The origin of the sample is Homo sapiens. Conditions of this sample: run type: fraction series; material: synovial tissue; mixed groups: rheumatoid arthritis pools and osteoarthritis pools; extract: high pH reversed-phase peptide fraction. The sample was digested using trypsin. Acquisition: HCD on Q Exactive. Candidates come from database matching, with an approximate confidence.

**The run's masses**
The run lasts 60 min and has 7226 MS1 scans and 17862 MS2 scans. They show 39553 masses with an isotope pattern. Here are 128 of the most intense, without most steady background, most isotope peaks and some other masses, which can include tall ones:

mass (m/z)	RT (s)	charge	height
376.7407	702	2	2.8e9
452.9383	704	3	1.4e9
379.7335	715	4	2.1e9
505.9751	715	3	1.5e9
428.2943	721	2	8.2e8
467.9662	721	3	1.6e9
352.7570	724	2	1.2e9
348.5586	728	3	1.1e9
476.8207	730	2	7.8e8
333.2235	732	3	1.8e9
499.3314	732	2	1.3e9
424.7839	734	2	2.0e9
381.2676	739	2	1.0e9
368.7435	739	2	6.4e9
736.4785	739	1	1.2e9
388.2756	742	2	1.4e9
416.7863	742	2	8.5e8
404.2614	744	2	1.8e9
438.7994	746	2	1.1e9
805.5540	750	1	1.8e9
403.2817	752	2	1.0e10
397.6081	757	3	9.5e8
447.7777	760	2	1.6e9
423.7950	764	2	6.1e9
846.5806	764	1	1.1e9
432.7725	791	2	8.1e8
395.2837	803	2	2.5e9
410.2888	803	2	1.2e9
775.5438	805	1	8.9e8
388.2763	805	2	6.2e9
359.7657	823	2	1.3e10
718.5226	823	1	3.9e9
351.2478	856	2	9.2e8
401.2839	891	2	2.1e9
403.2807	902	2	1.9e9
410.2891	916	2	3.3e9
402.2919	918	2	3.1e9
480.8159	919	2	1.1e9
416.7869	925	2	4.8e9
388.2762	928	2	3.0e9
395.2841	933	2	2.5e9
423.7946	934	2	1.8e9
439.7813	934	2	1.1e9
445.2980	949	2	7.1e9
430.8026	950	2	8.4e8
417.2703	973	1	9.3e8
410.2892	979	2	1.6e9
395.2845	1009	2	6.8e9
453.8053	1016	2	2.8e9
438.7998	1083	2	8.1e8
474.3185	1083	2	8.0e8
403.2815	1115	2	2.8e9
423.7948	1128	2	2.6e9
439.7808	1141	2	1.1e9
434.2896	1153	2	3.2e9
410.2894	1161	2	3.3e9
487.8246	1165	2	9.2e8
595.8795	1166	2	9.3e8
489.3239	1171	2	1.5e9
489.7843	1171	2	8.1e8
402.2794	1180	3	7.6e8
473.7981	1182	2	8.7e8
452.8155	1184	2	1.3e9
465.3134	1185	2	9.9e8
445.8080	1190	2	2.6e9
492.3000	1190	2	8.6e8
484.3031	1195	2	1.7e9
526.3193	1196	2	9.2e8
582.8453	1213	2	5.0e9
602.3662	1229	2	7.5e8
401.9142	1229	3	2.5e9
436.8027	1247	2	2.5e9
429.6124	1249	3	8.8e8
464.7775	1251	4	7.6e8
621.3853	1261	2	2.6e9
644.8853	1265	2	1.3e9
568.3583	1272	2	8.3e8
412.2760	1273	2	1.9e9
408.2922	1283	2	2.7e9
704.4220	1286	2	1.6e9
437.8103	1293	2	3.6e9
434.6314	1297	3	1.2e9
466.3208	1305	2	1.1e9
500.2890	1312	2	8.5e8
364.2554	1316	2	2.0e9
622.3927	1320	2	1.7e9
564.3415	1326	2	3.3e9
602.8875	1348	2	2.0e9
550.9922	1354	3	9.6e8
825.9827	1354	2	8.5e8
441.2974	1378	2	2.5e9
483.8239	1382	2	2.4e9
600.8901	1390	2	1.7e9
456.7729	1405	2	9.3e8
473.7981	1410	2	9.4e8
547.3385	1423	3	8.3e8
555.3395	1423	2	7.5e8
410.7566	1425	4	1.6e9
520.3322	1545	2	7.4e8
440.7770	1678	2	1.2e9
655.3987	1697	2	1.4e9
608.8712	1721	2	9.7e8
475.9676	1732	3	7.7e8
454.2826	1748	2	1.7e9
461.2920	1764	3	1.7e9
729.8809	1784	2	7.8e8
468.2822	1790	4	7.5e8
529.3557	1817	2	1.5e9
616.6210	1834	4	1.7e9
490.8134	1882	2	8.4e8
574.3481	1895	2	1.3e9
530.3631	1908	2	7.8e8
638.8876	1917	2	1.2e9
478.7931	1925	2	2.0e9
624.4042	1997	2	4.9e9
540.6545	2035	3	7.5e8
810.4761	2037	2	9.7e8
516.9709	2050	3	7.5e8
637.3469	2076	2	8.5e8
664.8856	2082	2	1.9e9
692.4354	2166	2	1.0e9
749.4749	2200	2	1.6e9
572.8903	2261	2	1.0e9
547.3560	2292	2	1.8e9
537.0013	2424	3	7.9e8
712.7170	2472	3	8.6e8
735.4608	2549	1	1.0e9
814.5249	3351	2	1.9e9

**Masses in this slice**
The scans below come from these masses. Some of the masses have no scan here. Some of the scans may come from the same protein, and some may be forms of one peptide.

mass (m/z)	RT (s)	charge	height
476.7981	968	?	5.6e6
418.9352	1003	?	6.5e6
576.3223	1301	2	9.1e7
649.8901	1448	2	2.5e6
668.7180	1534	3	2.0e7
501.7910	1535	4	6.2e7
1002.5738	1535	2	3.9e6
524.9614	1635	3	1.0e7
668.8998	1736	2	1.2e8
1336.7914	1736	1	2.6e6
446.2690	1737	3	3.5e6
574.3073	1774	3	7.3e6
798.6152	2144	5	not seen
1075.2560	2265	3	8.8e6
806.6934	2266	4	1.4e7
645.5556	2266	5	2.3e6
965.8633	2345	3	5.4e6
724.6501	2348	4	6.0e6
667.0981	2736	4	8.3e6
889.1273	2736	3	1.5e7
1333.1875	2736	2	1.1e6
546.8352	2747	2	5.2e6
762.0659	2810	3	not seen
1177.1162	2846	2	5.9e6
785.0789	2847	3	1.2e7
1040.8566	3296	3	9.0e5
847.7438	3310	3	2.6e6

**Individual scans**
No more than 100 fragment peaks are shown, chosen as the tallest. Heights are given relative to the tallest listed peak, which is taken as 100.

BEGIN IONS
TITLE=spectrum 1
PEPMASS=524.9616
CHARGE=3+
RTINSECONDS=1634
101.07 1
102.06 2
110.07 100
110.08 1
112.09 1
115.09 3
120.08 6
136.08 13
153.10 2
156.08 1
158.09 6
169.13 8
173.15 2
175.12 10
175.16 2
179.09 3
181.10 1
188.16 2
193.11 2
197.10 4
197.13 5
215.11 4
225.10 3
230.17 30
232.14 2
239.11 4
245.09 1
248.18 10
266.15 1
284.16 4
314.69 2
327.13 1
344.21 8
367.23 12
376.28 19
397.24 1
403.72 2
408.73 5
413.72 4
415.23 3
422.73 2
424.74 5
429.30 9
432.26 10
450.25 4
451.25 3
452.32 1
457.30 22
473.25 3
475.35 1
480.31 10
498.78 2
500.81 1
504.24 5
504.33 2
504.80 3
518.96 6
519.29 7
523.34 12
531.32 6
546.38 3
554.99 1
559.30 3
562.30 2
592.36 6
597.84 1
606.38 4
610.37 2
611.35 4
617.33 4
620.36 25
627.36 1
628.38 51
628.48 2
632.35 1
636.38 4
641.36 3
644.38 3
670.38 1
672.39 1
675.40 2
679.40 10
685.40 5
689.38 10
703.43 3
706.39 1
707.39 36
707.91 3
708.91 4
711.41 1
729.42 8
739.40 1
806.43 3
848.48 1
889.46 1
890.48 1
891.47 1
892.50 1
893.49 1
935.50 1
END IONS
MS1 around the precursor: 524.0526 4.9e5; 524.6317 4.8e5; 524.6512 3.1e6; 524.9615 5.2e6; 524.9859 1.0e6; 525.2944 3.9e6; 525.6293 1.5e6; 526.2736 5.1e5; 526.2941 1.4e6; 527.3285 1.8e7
First choice: [+229.1629]-GGIYSHTPVSLGR
Match probability: 0.99
Protein: Tubulointerstitial nephritis antigen-like (TINAGL1, Q9GZM7)
Assigned peaks:
- 110.07: immonium H
- 112.09: immonium R-NH3
- 136.08: immonium Y
- 158.09: y1-NH3
- 169.13: internal PV-CO
- 175.12: y1
- 197.10: internal SH-CO
- 197.13: internal PV
- 215.11: y2-NH3
- 225.10: internal SH
- 230.17: whole tag
- 232.14: y2
- 239.11: internal HT
- 266.15: internal PVS-H2O
- 284.16: internal PVS
- 314.69: y6²⁺
- 344.21: b2
- 397.24: internal PVSL
- 413.72: b6-H2O²⁺
- 415.23: y4-NH3
- 422.73: b6²⁺
- 424.74: y8-H2O²⁺
- 429.30: a3
- 432.26: y4
- 457.30: b3
- 473.25: b7²⁺
- 518.96: prec-H2O³⁺
- 519.29: prec-H2O³⁺ isotope
- 531.32: y5
- 562.30: b9-H2O²⁺
- 592.36: a4
- 610.37: y6-H2O
- 611.35: y6-NH3
- 620.36: b4
- 628.38: y6
- 679.40: a5
- 689.38: b5-H2O
- 707.39: b5
- 711.41: y7-H2O
- 729.42: y7
- 848.48: y8-H2O
- 935.50: y9-H2O

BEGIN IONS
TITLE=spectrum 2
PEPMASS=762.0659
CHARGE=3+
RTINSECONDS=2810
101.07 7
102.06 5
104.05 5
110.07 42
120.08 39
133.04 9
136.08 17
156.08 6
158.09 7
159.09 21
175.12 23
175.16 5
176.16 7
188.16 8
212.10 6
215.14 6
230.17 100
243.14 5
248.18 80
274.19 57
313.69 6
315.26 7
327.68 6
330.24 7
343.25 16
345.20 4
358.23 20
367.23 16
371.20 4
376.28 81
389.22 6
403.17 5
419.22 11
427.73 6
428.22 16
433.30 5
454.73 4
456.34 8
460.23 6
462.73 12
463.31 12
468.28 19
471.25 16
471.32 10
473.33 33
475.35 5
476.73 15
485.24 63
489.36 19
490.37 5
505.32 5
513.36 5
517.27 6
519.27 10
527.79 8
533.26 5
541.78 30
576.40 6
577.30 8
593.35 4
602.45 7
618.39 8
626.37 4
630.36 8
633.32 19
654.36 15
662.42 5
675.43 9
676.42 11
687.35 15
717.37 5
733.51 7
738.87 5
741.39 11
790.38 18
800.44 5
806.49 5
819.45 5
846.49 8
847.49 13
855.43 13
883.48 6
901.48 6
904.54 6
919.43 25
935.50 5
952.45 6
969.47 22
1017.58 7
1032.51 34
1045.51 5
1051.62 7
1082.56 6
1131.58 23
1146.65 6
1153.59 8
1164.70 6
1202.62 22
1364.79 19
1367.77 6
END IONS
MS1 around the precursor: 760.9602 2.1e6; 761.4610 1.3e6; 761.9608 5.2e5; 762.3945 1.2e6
First choice: [+229.1629]-HTWSNNLAVLEC[+57.0215]LQDVR
Match probability: 0.99
Protein: Golgi apparatus protein 1 (GLG1, Q92896)
Assigned peaks:
- 101.07: immonium Q
- 102.06: immonium E
- 110.07: immonium H
- 133.04: immonium C(cam)
- 158.09: y1-NH3
- 159.09: immonium W
- 175.12: y1
- 215.14: internal LE-CO
- 230.17: whole tag
- 243.14: internal LE
- 274.19: y2
- 327.68: b3²⁺
- 367.23: b1
- 371.20: b4²⁺
- 389.22: y3
- 403.17: internal LEC[+57.0215]
- 419.22: b5-H2O²⁺
- 428.22: b5²⁺
- 468.28: b2
- 476.73: b6-NH3²⁺
- 485.24: b6²⁺
- 517.27: y4
- 533.26: b7-NH3²⁺
- 541.78: b7²⁺
- 577.30: b8²⁺
- 626.37: a3
- 630.36: y5
- 654.36: b3
- 741.39: b4
- 790.38: y6
- 855.43: b5
- 919.43: y7
- 952.45: b6-NH3
- 969.47: b6
- 1032.51: y8
- 1082.56: b7
- 1131.58: y9
- 1153.59: b8
- 1202.62: y10

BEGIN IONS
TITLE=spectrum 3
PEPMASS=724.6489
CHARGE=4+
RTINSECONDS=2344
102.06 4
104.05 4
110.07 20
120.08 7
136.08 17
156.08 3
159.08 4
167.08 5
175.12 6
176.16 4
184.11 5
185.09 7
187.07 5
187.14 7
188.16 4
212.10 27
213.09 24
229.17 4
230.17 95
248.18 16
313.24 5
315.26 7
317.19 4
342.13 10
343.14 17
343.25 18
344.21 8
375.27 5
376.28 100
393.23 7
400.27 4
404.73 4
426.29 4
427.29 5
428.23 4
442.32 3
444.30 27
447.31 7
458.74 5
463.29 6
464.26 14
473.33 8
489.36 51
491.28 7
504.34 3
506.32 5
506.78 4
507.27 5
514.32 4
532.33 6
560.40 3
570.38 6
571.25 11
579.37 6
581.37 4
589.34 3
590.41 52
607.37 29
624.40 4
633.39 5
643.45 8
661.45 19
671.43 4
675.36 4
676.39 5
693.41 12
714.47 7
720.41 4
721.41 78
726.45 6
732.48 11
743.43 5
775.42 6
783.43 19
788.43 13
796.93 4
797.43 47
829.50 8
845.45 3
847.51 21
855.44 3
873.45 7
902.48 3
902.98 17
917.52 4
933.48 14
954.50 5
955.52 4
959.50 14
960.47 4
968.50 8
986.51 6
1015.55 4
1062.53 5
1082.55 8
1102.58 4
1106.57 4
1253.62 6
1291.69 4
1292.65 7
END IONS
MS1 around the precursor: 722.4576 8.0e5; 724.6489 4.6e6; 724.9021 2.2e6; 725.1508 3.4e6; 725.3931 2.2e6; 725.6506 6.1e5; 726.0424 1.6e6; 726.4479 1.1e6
First choice: [+229.1629]-LTYNPDESSK[+229.1629]PNMIDAATLK[+229.1629]
Match probability: 0.99
Protein: Fibrinogen gamma chain (FGG, P02679)
Assigned peaks:
- 102.06: immonium E
- 104.05: immonium M
- 136.08: immonium Y
- 159.08: internal DA-CO
- 184.11: internal NP-CO
- 185.09: internal PD-CO
- 187.07: internal DA
- 212.10: internal NP
- 213.09: internal PD
- 230.17: whole tag
- 315.26: a1
- 342.13: internal PDE
- 343.14: internal PNM
- 343.25: b1
- 376.28: y1
- 426.29: b2-H2O
- 444.30: b2
- 489.36: y2
- 514.32: internal SSK[+229.1629]-H2O
- 532.33: internal SSK[+229.1629]
- 571.25: internal PNMID
- 579.37: a3
- 590.41: y3
- 607.37: b3
- 661.45: y4
- 693.41: a4
- 714.47: y5-H2O
- 721.41: b4
- 732.48: y5
- 788.43: b10-H2O²⁺
- 797.43: b10²⁺
- 829.50: y6-H2O
- 847.51: y6
- 873.45: internal PDESSK[+229.1629]
- 902.98: b12²⁺
- 917.52: y13²⁺
- 933.48: b6
- 959.50: b13-H2O²⁺
- 968.50: b13²⁺
- 1062.53: b7
- 1082.55: b15²⁺

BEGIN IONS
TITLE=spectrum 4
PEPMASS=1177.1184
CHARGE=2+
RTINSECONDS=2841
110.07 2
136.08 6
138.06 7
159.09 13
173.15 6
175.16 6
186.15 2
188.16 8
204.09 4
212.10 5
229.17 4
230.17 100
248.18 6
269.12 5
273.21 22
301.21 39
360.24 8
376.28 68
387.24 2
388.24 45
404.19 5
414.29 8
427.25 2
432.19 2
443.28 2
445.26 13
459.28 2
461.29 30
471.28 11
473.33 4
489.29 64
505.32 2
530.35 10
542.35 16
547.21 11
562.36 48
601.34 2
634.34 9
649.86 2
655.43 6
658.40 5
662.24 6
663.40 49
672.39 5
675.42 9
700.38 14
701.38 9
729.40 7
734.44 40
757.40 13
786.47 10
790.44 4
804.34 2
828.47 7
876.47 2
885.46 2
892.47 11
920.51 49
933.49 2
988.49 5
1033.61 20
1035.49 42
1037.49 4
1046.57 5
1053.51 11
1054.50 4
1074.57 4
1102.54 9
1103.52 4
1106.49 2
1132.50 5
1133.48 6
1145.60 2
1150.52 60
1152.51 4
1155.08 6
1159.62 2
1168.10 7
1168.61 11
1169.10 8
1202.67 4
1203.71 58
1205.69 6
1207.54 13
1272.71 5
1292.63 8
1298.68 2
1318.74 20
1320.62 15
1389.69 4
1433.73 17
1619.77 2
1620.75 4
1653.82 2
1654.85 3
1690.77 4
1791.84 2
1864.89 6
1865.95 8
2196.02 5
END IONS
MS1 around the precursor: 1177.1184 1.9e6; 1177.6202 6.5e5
First choice: [+229.1629]-ASTPNGYDN[+0.9840]GIIWATWK[+229.1629]
Match probability: 0.99
Protein: Fibrinogen gamma chain (FGG, P02679)
Assigned peaks:
- 136.08: immonium Y
- 159.09: immonium W
- 212.10: internal PN
- 230.17: whole tag
- 269.12: internal PNG
- 273.21: a1
- 301.21: b1
- 360.24: a2
- 376.28: y1
- 388.24: b2
- 432.19: internal PNGY
- 461.29: a3
- 471.28: b3-H2O
- 489.29: b3
- 547.21: internal PNGYD
- 562.36: y2
- 662.24: internal PNGYDN[+0.9840]
- 663.40: y3
- 672.39: a5
- 700.38: b5
- 734.44: y4
- 757.40: b6
- 920.51: y5
- 1033.61: y6
- 1035.49: b8
- 1150.52: b9
- 1168.61: prec-NH3²⁺
- 1203.71: y8
- 1207.54: b10
- 1292.63: a11
- 1318.74: y9
- 1320.62: b11

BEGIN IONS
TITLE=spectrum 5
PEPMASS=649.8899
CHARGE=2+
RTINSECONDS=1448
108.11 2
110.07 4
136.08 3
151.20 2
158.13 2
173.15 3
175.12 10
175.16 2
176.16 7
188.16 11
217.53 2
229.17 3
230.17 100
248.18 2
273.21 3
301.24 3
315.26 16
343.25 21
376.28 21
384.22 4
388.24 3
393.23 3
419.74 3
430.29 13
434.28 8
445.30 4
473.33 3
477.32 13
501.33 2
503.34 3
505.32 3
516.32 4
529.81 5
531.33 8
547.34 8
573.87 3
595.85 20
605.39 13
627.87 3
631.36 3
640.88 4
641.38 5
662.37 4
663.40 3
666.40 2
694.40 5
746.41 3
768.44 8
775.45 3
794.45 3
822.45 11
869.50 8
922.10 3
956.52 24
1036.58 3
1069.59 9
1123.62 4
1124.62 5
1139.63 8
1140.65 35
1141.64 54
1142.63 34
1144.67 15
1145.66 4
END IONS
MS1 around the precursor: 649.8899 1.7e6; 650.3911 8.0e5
First choice: [+229.1629]-LSTYQTK[+229.1629]
Match probability: 0.99
Protein: Fibrinogen gamma chain (FGG, P02679)
Assigned peaks:
- 136.08: immonium Y
- 230.17: whole tag
- 315.26: a1
- 343.25: b1
- 376.28: y1
- 430.29: b2
- 477.32: y2
- 503.34: a3
- 531.33: b3
- 605.39: y3
- 640.88: prec-H2O²⁺
- 641.38: prec-NH3²⁺
- 666.40: a4
- 694.40: b4
- 768.44: y4
- 822.45: b5
- 869.50: y5
- 956.52: y6

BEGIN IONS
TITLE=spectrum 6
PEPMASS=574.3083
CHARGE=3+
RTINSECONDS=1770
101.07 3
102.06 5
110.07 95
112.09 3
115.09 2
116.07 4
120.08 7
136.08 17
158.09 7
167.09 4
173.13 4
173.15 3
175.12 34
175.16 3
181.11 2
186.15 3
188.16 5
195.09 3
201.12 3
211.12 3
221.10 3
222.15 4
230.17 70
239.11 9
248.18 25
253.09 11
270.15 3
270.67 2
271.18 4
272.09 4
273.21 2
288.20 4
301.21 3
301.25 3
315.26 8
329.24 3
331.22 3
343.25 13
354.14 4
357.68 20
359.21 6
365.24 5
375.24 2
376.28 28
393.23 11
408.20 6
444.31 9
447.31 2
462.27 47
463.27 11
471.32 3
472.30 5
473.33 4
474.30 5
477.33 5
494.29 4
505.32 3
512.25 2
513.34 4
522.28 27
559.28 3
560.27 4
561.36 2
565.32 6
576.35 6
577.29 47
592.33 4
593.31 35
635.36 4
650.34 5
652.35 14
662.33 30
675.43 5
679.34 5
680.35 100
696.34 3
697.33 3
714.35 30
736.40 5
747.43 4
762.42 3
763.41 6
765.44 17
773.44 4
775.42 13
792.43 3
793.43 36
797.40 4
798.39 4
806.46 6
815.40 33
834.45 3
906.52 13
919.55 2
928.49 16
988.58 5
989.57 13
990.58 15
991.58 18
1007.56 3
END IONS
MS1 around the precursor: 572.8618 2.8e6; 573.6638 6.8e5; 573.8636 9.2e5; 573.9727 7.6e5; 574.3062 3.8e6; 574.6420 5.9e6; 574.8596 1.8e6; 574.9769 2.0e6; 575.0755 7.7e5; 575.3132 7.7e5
First choice: [+229.1629]-YEASILTHDSSIR
Match probability: 0.99
Protein: Fibrinogen gamma chain (FGG, P02679)
Assigned peaks:
- 102.06: immonium E
- 110.07: immonium H
- 112.09: immonium R-NH3
- 136.08: immonium Y
- 158.09: y1-NH3
- 173.13: internal SI-CO
- 175.12: y1
- 201.12: internal SI
- 211.12: internal TH-CO
- 221.10: internal TH-H2O
- 230.17: whole tag
- 239.11: internal TH
- 253.09: internal HD
- 271.18: y2-NH3
- 288.20: y2
- 354.14: internal THD
- 357.68: y6²⁺
- 365.24: a1
- 375.24: y3
- 393.23: b1
- 408.20: y7²⁺
- 462.27: y4
- 494.29: a2
- 522.28: b2
- 559.28: y5-H2O
- 560.27: y5-NH3
- 565.32: a3
- 577.29: y5
- 593.31: b3
- 652.35: a4
- 662.33: b4-H2O
- 680.35: b4
- 696.34: y6-H2O
- 697.33: y6-NH3
- 714.35: y6
- 765.44: a5
- 775.42: b5-H2O
- 793.43: b5
- 815.40: y7
- 906.52: b6
- 928.49: y8
- 1007.56: b7

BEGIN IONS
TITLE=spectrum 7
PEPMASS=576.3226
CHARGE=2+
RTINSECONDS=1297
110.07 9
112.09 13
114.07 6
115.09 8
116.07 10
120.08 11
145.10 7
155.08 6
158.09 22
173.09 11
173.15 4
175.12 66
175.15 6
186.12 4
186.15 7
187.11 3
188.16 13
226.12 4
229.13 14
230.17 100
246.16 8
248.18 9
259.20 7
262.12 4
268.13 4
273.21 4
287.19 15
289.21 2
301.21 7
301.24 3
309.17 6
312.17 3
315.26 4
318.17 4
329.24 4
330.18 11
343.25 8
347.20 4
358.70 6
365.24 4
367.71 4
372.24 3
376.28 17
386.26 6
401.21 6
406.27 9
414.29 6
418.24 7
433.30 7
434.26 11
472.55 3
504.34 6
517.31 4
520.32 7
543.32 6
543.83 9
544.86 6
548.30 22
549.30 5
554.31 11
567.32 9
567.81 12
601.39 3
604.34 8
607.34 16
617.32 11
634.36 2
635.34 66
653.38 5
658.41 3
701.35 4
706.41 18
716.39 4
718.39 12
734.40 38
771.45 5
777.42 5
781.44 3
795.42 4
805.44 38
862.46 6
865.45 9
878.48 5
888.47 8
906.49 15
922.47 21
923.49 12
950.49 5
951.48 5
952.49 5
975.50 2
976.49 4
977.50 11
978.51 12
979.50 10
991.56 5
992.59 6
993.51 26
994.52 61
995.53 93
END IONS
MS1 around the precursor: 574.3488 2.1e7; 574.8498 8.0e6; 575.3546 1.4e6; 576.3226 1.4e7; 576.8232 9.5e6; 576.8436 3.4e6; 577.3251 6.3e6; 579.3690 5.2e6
First choice: [+229.1629]-GFNSVATAR
Match probability: 0.99
Protein: Epoxide hydrolase 1 (EPHX1, P07099)
Assigned peaks:
- 112.09: immonium R-NH3
- 120.08: immonium F
- 158.09: y1-NH3
- 175.12: y1
- 229.13: y2-NH3
- 230.17: whole tag
- 246.16: y2
- 259.20: a1
- 287.19: b1
- 330.18: y3-NH3
- 347.20: y3
- 401.21: y4-NH3
- 406.27: a2
- 418.24: y4
- 434.26: b2
- 517.31: y5
- 548.30: b3
- 567.32: prec-H2O²⁺
- 567.81: prec-H2O²⁺ isotope
- 604.34: y6
- 607.34: a4
- 617.32: b4-H2O
- 635.34: b4
- 701.35: y7-NH3
- 706.41: a5
- 716.39: b5-H2O
- 718.39: y7
- 734.40: b5
- 805.44: b6
- 865.45: y8
- 888.47: b7-H2O
- 906.49: b7

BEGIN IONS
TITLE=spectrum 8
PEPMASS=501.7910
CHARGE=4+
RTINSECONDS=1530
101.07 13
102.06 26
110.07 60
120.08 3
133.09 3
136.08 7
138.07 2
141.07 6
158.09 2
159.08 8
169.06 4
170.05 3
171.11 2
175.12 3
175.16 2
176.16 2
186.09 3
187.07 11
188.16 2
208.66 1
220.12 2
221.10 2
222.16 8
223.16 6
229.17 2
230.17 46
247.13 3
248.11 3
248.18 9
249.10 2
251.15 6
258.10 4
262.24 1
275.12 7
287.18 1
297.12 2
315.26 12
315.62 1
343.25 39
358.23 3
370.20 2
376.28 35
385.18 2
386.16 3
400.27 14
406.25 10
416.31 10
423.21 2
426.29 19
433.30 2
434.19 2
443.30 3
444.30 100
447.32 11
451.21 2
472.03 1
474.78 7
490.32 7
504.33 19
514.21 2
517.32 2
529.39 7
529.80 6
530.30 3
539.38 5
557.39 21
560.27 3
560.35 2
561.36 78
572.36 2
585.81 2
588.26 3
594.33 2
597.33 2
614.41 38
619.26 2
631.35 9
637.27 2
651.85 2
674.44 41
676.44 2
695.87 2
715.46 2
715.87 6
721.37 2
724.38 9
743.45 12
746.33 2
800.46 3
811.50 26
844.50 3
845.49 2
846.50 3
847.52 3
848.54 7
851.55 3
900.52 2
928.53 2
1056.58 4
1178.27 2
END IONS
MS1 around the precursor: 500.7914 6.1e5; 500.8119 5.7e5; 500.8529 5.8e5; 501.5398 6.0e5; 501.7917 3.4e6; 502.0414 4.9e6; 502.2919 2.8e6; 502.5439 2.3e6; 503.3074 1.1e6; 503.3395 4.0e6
First choice: [+229.1629]-LTIGEGQQHHLGGAK[+229.1629]
Match probability: 0.99
Protein: Fibrinogen gamma chain (FGG, P02679)
Assigned peaks:
- 101.07: immonium Q
- 102.06: immonium E
- 110.07: immonium H
- 158.09: internal GQ-CO
- 159.08: internal GE-CO
- 169.06: internal GE-H2O
- 171.11: internal IG
- 186.09: internal GQ
- 187.07: internal GE
- 223.16: internal HL-CO
- 230.17: whole tag
- 247.13: internal HH-CO
- 251.15: internal HL
- 275.12: internal HH
- 315.26: a1
- 343.25: b1
- 376.28: y1
- 406.25: y6²⁺
- 416.31: a2
- 426.29: b2-H2O
- 444.30: b2
- 447.32: y2
- 451.21: internal GQQH
- 474.78: y7²⁺
- 504.33: y3
- 529.39: a3
- 530.30: y8-NH3²⁺
- 539.38: b3-H2O
- 557.39: b3
- 561.36: y4
- 594.33: y9-NH3²⁺
- 597.33: b9²⁺
- 614.41: b4
- 631.35: y10²⁺
- 674.44: y5
- 695.87: y11²⁺
- 715.46: a5
- 715.87: y12-NH3²⁺
- 724.38: y12²⁺
- 743.45: b5
- 800.46: b6
- 811.50: y6
- 928.53: b7

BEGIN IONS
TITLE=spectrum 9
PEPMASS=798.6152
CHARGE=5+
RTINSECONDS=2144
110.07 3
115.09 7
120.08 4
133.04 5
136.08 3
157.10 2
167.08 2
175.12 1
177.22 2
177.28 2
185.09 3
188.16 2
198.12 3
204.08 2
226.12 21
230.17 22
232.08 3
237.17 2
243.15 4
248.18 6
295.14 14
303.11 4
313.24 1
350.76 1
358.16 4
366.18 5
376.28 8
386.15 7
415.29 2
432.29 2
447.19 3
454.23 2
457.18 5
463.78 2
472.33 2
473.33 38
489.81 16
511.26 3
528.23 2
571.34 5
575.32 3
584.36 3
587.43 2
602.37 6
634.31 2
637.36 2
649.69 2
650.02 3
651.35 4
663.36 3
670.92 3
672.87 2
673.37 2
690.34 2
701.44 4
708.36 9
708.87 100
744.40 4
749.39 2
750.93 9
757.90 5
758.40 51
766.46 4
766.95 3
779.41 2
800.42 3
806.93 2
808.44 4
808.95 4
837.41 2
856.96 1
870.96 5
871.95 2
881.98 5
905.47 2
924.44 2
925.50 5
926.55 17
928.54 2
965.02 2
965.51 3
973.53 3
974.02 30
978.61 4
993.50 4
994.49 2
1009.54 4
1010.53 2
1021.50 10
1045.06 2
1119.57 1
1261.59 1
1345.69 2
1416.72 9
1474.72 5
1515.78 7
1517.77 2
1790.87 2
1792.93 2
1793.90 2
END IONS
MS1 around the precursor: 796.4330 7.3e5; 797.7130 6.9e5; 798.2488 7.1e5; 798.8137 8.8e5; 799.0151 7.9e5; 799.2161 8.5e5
First choice: [+229.1629]-K[+229.1629]LYDYC[+57.0215]DVPQC[+57.0215]AAPSFDC[+57.0215]GK[+229.1629]PQVEPK[+229.1629]
Match probability: 0.99
Protein: Plasminogen (PLG, P00747)
Assigned peaks:
- 120.08: immonium F
- 133.04: immonium C(cam)
- 136.08: immonium Y
- 157.10: internal PS-CO
- 167.08: internal PS-H2O
- 185.09: internal PS
- 198.12: internal PQ-CO
- 204.08: internal C[+57.0215]A-CO
- 226.12: internal PQ
- 230.17: whole tag
- 232.08: internal C[+57.0215]A
- 237.17: y2²⁺
- 303.11: internal C[+57.0215]AA
- 350.76: b2²⁺
- 376.28: y1
- 386.15: internal PQC[+57.0215]
- 415.29: internal GK[+229.1629]
- 432.29: b3²⁺
- 447.19: internal PSFD
- 454.23: internal PQVE
- 457.18: internal PQC[+57.0215]A
- 463.78: y6²⁺
- 473.33: y2
- 489.81: b4²⁺
- 528.23: internal PQC[+57.0215]AA
- 571.34: b5²⁺
- 575.32: internal C[+57.0215]GK[+229.1629]
- 584.36: y3-H2O
- 587.43: b1
- 602.37: y3
- 649.69: y13³⁺
- 650.02: y13³⁺ isotope
- 651.35: b6²⁺
- 670.92: y8²⁺
- 673.37: y14³⁺
- 690.34: internal DC[+57.0215]GK[+229.1629]
- 701.44: y4
- 708.87: b7²⁺
- 749.39: b8-H2O²⁺
- 750.93: y9²⁺
- 758.40: b8²⁺
- 806.93: b9²⁺
- 808.44: y10²⁺
- 808.95: y10²⁺ isotope
- 870.96: b10²⁺
- 881.98: y11²⁺
- 925.50: y12²⁺
- 926.55: y6
- 965.02: y13-H2O²⁺
- 965.51: y13-NH3²⁺
- 974.02: y13²⁺
- 978.61: b4
- 1009.54: y14²⁺
- 1045.06: y15²⁺
- 1416.72: b7
- 1515.78: b8

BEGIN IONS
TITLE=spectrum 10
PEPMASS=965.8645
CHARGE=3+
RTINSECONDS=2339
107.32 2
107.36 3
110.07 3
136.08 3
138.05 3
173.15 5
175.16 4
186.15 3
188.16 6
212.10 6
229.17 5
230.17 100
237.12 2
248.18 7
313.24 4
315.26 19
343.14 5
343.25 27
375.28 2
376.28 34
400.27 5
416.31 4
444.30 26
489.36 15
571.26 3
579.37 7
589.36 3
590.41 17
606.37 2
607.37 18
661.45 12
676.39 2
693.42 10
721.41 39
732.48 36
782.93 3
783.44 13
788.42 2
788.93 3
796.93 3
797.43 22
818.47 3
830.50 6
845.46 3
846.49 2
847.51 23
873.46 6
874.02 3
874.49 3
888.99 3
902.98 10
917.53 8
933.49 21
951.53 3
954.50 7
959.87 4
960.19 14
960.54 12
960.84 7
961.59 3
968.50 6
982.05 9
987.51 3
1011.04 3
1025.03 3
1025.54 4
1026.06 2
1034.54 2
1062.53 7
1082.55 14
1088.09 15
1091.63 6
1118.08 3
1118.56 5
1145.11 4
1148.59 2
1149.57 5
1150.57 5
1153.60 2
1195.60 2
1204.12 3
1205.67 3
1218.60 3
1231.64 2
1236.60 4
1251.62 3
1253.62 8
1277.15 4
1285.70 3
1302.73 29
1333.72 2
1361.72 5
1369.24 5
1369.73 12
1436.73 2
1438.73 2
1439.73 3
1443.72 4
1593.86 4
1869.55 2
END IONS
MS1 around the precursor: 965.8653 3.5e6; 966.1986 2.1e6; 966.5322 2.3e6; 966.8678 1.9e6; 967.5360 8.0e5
Same neutral mass as scan 3, in a different charge state and at about the same time. Recurring here: that scan's b15²⁺, y1, y2, y3, y4, y5, y6 and y13²⁺.
First choice: [+229.1629]-LTYNPDESSK[+229.1629]PNMIDAATLK[+229.1629]
Match probability: 0.99
Protein: Fibrinogen gamma chain (FGG, P02679)
Assigned peaks:
- 136.08: immonium Y
- 212.10: internal NP
- 230.17: whole tag
- 315.26: a1
- 343.14: internal PNM
- 343.25: b1
- 376.28: y1
- 416.31: a2
- 444.30: b2
- 489.36: y2
- 579.37: a3
- 589.36: b3-H2O
- 590.41: y3
- 607.37: b3
- 661.45: y4
- 693.42: a4
- 721.41: b4
- 732.48: y5
- 788.42: b10-H2O²⁺
- 788.93: b10-NH3²⁺
- 797.43: b10²⁺
- 818.47: b5
- 830.50: y11²⁺
- 847.51: y6
- 873.46: internal PDESSK[+229.1629]
- 874.02: y12²⁺
- 902.98: b12²⁺
- 917.53: y13²⁺
- 933.49: b6
- 959.87: prec-H2O³⁺
- 960.19: prec-NH3³⁺
- 968.50: b13²⁺
- 982.05: y14²⁺
- 1025.03: b14²⁺
- 1025.54: b14²⁺ isotope
- 1034.54: a7
- 1062.53: b7
- 1082.55: b15²⁺
- 1088.09: y16²⁺
- 1091.63: y8
- 1118.08: b16²⁺
- 1145.11: y17²⁺
- 1149.57: b8
- 1150.57: b8 isotope
- 1153.60: b17²⁺
- 1195.60: b18-NH3²⁺
- 1204.12: b18²⁺
- 1205.67: y9
- 1236.60: b9
- 1277.15: y19²⁺
- 1285.70: y10-NH3
- 1302.73: y10
- 1593.86: b10

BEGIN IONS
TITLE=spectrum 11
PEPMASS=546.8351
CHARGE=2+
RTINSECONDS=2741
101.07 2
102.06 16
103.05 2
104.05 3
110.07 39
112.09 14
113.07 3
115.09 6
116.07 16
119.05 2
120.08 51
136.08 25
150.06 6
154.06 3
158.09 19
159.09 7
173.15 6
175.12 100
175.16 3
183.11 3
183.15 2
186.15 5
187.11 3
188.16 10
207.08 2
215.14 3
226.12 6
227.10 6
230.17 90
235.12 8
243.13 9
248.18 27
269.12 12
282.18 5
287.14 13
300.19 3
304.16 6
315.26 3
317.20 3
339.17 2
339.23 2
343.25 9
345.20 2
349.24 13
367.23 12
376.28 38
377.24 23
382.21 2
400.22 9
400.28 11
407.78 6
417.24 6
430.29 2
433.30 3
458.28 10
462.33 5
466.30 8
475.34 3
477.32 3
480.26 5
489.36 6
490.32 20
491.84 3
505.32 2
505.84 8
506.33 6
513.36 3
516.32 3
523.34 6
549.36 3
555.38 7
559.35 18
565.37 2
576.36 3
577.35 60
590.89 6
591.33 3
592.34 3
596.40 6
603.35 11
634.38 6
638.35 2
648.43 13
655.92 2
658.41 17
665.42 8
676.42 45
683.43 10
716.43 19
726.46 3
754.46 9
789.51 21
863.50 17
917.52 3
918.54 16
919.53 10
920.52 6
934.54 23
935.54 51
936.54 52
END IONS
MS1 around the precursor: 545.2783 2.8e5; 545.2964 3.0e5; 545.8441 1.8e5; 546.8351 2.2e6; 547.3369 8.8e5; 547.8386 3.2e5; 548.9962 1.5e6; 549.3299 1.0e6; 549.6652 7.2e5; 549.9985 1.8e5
First choice: [+229.1629]-FLSVLER
Match probability: 0.99
Protein: Epoxide hydrolase 1 (EPHX1, P07099)
Assigned peaks:
- 102.06: immonium E
- 112.09: immonium R-NH3
- 120.08: immonium F
- 158.09: y1-NH3
- 175.12: y1
- 230.17: whole tag
- 282.18: internal LSV-H2O
- 287.14: y2-NH3
- 300.19: internal LSV
- 304.16: y2
- 349.24: a1
- 377.24: b1
- 400.22: y3-NH3
- 417.24: y3
- 462.33: a2
- 490.32: b2
- 516.32: y4
- 549.36: a3
- 559.35: b3-H2O
- 577.35: b3
- 603.35: y5
- 648.43: a4
- 658.41: b4-H2O
- 676.42: b4
- 716.43: y6
- 789.51: b5
- 918.54: b6

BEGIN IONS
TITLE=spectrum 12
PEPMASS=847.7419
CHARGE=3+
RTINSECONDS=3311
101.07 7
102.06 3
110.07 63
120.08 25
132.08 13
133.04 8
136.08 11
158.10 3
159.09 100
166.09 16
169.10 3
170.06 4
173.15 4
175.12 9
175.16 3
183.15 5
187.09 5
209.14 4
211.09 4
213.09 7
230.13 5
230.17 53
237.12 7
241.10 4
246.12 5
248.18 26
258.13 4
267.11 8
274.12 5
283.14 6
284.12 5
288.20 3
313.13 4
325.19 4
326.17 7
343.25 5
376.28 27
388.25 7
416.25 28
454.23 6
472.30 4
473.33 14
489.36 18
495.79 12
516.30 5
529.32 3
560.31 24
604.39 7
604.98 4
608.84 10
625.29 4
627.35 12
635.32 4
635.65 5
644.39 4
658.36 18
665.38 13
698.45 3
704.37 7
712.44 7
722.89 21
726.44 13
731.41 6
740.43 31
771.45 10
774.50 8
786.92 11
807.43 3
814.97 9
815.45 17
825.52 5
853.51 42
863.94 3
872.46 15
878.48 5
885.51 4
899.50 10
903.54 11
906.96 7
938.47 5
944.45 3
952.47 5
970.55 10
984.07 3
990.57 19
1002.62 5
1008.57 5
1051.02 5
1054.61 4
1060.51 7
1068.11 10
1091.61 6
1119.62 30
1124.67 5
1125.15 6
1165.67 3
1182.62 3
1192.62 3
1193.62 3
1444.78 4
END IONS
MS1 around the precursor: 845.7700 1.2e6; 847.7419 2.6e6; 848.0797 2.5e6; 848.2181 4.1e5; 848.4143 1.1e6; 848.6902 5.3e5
First choice: [+229.1629]-WPNLIHEPLDQGNC[+57.0215]AGSWAF
Match probability: 0.99
Protein: Tubulointerstitial nephritis antigen-like (TINAGL1, Q9GZM7)
Assigned peaks:
- 101.07: immonium Q
- 102.06: immonium E
- 110.07: immonium H
- 120.08: immonium F
- 133.04: immonium C(cam)
- 159.09: immonium W
- 166.09: y1
- 230.13: internal WA-CO
- 230.17: whole tag
- 237.12: y2
- 246.12: internal SW-CO
- 258.13: internal WA
- 267.11: internal HE
- 274.12: internal SW
- 325.19: internal PNL
- 326.17: internal PLD
- 388.25: a1
- 416.25: b1
- 454.23: internal PLDQ
- 495.79: b6²⁺
- 560.31: b7²⁺
- 608.84: b8²⁺
- 627.35: b3
- 665.38: b9²⁺
- 704.37: internal PNLIHE
- 712.44: a4
- 722.89: b10²⁺
- 740.43: b4
- 786.92: b11²⁺
- 825.52: a5
- 853.51: b5
- 863.94: b13-NH3²⁺
- 872.46: b13²⁺
- 952.47: b14²⁺
- 990.57: b6
- 1051.02: b17-H2O²⁺
- 1119.62: b7
- 1444.78: b10

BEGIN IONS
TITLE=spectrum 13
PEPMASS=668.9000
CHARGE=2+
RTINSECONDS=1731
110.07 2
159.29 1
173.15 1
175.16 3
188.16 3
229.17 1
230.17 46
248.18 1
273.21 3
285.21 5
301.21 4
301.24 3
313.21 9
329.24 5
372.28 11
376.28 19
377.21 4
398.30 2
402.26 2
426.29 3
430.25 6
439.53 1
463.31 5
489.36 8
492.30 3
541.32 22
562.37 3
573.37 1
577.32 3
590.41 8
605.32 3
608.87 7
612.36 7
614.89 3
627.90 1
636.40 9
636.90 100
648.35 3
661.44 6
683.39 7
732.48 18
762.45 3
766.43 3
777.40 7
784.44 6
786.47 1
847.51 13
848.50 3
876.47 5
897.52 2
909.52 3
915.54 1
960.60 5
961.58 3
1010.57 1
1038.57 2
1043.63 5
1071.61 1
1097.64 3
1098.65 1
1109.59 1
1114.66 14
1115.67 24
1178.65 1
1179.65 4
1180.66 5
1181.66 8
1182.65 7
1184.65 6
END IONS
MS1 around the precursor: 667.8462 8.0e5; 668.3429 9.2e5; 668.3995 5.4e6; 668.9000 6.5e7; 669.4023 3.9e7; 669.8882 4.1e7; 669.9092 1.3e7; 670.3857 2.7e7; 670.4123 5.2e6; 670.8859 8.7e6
Compared with scan 3, the neutral mass is about 1558.78 Da lighter. The peaks in common include scan 3's y1, y2, y3, y4, y5 and y6.
First choice: [+229.1629]-M[+15.9949]IDAATLK[+229.1629]
Match probability: 0.98
Protein: Fibrinogen gamma chain (FGG, P02679) (or a close relative)
Assigned peaks:
- 230.17: whole tag
- 376.28: y1
- 377.21: b1
- 426.29: b2-CH4SO
- 489.36: y2
- 541.32: b3-CH4SO
- 573.37: y3-NH3
- 577.32: a3
- 590.41: y3
- 605.32: b3
- 612.36: b4-CH4SO
- 636.90: prec-CH4SO²⁺
- 661.44: y4
- 683.39: b5-CH4SO
- 732.48: y5
- 784.44: b6-CH4SO
- 847.51: y6
- 897.52: b7-CH4SO
- 960.60: y7

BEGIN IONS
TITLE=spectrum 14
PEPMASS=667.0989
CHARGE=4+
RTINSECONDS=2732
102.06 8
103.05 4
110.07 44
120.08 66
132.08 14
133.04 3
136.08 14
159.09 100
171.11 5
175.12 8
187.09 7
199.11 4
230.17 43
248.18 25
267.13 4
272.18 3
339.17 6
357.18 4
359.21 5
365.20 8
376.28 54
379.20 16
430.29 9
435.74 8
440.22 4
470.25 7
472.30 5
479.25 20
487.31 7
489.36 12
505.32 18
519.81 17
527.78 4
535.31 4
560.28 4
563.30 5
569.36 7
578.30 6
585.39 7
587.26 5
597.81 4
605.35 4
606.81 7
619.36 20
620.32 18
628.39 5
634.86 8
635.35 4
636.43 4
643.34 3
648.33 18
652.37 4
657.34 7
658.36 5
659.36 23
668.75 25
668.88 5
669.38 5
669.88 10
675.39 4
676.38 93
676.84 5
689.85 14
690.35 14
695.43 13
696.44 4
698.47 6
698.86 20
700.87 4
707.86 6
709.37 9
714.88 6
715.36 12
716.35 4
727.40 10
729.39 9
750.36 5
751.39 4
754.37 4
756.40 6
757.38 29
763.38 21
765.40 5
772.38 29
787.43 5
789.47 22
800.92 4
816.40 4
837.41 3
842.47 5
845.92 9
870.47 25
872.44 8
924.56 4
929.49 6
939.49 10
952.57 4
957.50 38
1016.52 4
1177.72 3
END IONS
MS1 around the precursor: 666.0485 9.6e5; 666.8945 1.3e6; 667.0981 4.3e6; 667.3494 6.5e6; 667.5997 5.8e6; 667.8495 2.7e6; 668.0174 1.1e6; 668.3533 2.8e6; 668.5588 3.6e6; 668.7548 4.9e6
First choice: [+229.1629]-EGFGHLSPTGTTEFWLGNEK[+229.1629]
Match probability: 0.99
Protein: Fibrinogen gamma chain (FGG, P02679)
Assigned peaks:
- 102.06: immonium E
- 110.07: immonium H
- 120.08: immonium F
- 159.09: immonium W
- 171.11: internal LG
- 199.11: internal PT
- 230.17: whole tag
- 357.18: internal PTGT
- 359.21: b1
- 376.28: y1
- 379.20: b5²⁺
- 435.74: b6²⁺
- 470.25: b7-H2O²⁺
- 479.25: b7²⁺
- 487.31: y2-H2O
- 505.32: y2
- 527.78: b8²⁺
- 535.31: a3
- 563.30: b3
- 578.30: b9²⁺
- 597.81: b10-H2O²⁺
- 606.81: b10²⁺
- 619.36: y3
- 620.32: b4
- 648.33: b11-H2O²⁺
- 657.34: b11²⁺
- 659.36: y4-NH3
- 676.38: y4
- 698.86: b12-H2O²⁺
- 707.86: b12²⁺
- 729.39: a5
- 757.38: b5
- 763.38: b13-H2O²⁺
- 772.38: b13²⁺
- 789.47: y5
- 842.47: a6
- 845.92: b14²⁺
- 870.47: b6
- 939.49: b7-H2O
- 957.50: b7

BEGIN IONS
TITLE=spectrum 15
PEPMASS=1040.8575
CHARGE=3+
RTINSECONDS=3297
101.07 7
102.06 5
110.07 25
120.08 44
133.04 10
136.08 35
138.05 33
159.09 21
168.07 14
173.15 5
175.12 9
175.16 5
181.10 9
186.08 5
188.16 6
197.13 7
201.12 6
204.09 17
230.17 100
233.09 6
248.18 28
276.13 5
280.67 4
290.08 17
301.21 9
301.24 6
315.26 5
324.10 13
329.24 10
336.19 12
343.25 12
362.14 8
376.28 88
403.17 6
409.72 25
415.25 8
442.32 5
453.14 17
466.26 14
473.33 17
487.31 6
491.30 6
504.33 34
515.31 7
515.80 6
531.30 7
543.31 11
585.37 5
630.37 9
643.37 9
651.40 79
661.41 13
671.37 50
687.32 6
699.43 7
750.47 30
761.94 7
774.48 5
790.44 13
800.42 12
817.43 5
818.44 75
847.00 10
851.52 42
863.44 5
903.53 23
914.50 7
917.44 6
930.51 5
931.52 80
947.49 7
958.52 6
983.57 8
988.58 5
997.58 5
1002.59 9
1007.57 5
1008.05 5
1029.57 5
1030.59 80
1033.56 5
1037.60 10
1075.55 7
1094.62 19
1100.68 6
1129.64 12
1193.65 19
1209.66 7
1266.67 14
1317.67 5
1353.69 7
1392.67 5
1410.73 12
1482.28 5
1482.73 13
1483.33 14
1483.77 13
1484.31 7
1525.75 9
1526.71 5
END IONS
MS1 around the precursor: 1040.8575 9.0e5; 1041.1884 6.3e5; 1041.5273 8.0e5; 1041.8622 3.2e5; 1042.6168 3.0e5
First choice: [+229.1629]-ANQQFLVYC[+57.0215]EIDGSGN[+0.9840]GWTVFQK[+229.1629]
Match probability: 0.98
Protein: Fibrinogen gamma chain (FGG, P02679)
Assigned peaks:
- 101.07: immonium Q
- 102.06: immonium E
- 120.08: immonium F
- 133.04: immonium C(cam)
- 136.08: immonium Y
- 159.09: immonium W
- 201.12: internal TV
- 230.17: whole tag
- 276.13: internal QF
- 290.08: internal C[+57.0215]E
- 301.21: b1
- 324.10: internal YC[+57.0215]
- 376.28: y1
- 403.17: internal C[+57.0215]EI
- 415.25: b2
- 453.14: internal YC[+57.0215]E
- 487.31: y2-NH3
- 504.33: y2
- 543.31: b3
- 643.37: a4
- 651.40: y3
- 671.37: b4
- 750.47: y4
- 790.44: a5
- 818.44: b5
- 851.52: y5
- 903.53: a6
- 914.50: b6-NH3
- 931.52: b6
- 1002.59: a7
- 1030.59: b7
- 1037.60: y6
- 1094.62: y7
- 1193.65: b8
- 1209.66: y8
- 1266.67: y9
- 1353.69: b9
- 1410.73: y11
- 1482.73: b10
- 1525.75: y12

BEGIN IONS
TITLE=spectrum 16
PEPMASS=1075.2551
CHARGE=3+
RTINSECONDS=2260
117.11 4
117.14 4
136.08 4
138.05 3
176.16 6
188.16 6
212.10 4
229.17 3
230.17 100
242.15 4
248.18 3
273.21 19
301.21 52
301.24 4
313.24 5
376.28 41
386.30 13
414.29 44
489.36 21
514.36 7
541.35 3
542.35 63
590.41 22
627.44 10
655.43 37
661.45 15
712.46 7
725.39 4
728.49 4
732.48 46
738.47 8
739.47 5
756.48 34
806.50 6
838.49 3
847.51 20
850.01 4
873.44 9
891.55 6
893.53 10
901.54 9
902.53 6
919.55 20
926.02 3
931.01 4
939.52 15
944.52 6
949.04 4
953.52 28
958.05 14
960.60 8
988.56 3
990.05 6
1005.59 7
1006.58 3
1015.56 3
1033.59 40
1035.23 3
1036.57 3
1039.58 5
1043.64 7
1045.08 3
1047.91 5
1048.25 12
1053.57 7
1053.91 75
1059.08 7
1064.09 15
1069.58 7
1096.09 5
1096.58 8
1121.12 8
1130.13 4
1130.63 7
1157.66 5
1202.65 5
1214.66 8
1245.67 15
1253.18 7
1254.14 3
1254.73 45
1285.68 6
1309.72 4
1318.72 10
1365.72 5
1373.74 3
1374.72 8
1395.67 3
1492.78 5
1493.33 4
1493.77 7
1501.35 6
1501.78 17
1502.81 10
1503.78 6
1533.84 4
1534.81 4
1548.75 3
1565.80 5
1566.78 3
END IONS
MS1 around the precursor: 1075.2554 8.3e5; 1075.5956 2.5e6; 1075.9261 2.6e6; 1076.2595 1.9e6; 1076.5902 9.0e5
Compared with scan 13, the neutral mass is about 1886.96 Da heavier. Recurring here: scan 13's y1, y2, y3, y5, y6 and y7.
First choice: [+229.1629]-AIQLTYNPDESSK[+229.1629]PNM[+15.9949]IDAATLK[+229.1629]
Match probability: 0.99
Protein: Fibrinogen gamma chain (FGG, P02679)
Assigned peaks:
- 136.08: immonium Y
- 212.10: internal NP
- 230.17: whole tag
- 242.15: internal IQ
- 273.21: a1
- 301.21: b1
- 376.28: y1
- 386.30: a2
- 414.29: b2
- 489.36: y2
- 514.36: a3
- 542.35: b3
- 590.41: y3
- 627.44: a4
- 655.43: b4
- 728.49: a5
- 732.48: y5
- 738.47: b5-H2O
- 756.48: b5
- 847.51: y6
- 891.55: a6
- 901.54: b6-H2O
- 919.55: b6
- 944.52: b13-H2O²⁺
- 953.52: b13²⁺
- 958.05: y14-CH4SO²⁺
- 960.60: y7
- 990.05: y14²⁺
- 1005.59: a7
- 1033.59: b7
- 1043.64: y8-CH4SO
- 1059.08: b15²⁺
- 1064.09: y16-CH4SO²⁺
- 1069.58: prec-NH3³⁺
- 1096.09: y16²⁺
- 1096.58: y16²⁺ isotope
- 1245.67: b9
- 1254.73: y10-CH4SO
- 1318.72: y10
- 1374.72: b10

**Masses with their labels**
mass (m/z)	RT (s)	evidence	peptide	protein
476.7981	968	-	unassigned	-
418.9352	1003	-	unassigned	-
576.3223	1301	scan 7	[+229.1629]-GFNSVATAR	EPHX1
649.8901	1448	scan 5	[+229.1629]-LSTYQTK[+229.1629]	FGG
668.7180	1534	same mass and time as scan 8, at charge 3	[+229.1629]-LTIGEGQQHHLGGAK[+229.1629]	FGG
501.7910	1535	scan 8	[+229.1629]-LTIGEGQQHHLGGAK[+229.1629]	FGG
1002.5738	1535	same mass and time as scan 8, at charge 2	[+229.1629]-LTIGEGQQHHLGGAK[+229.1629]	FGG
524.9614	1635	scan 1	[+229.1629]-GGIYSHTPVSLGR	TINAGL1
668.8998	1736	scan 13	[+229.1629]-M[+15.9949]IDAATLK[+229.1629]	FGG (or a close relative)
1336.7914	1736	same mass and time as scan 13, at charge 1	[+229.1629]-M[+15.9949]IDAATLK[+229.1629]	FGG (or a close relative)
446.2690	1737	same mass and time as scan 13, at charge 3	[+229.1629]-M[+15.9949]IDAATLK[+229.1629]	FGG (or a close relative)
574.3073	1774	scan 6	[+229.1629]-YEASILTHDSSIR	FGG
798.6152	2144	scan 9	[+229.1629]-K[+229.1629]LYDYC[+57.0215]DVPQC[+57.0215]AAPSFDC[+57.0215]GK[+229.1629]PQVEPK[+229.1629]	PLG
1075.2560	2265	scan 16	[+229.1629]-AIQLTYNPDESSK[+229.1629]PNM[+15.9949]IDAATLK[+229.1629]	FGG
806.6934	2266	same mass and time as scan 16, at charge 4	[+229.1629]-AIQLTYNPDESSK[+229.1629]PNM[+15.9949]IDAATLK[+229.1629]	FGG
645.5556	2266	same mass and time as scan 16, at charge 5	[+229.1629]-AIQLTYNPDESSK[+229.1629]PNM[+15.9949]IDAATLK[+229.1629]	FGG
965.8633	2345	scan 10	[+229.1629]-LTYNPDESSK[+229.1629]PNMIDAATLK[+229.1629]	FGG
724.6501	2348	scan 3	[+229.1629]-LTYNPDESSK[+229.1629]PNMIDAATLK[+229.1629]	FGG
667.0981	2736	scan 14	[+229.1629]-EGFGHLSPTGTTEFWLGNEK[+229.1629]	FGG
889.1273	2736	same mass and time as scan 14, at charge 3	[+229.1629]-EGFGHLSPTGTTEFWLGNEK[+229.1629]	FGG
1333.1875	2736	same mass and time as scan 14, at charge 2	[+229.1629]-EGFGHLSPTGTTEFWLGNEK[+229.1629]	FGG
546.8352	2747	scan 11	[+229.1629]-FLSVLER	EPHX1
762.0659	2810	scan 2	[+229.1629]-HTWSNNLAVLEC[+57.0215]LQDVR	GLG1
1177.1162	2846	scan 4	[+229.1629]-ASTPNGYDN[+0.9840]GIIWATWK[+229.1629]	FGG
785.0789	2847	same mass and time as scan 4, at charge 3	[+229.1629]-ASTPNGYDN[+0.9840]GIIWATWK[+229.1629]	FGG
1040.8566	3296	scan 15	[+229.1629]-ANQQFLVYC[+57.0215]EIDGSGN[+0.9840]GWTVFQK[+229.1629]	FGG
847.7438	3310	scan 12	[+229.1629]-WPNLIHEPLDQGNC[+57.0215]AGSWAF	TINAGL1

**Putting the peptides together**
- Scans 1 and 12: 2 peptides of Tubulointerstitial nephritis antigen-like (TINAGL1, Q9GZM7). These scans cover residues 213-232 and 378-390 of its 467 residues.
- Scans 3, 4, 5, 6, 8, 10, 13, 14, 15 and 16: 9 peptides of Fibrinogen gamma chain (FGG, P02679). These scans cover residues 55-61, 89-111, 122-134, 200-222, 239-258, 383-399 and 418-432 of its 453 residues. 1 of the peptides could also come from a close relative.
- Scans 7 and 11: 2 peptides of Epoxide hydrolase 1 (EPHX1, P07099). These scans cover residues 198-206 and 448-454 of its 455 residues.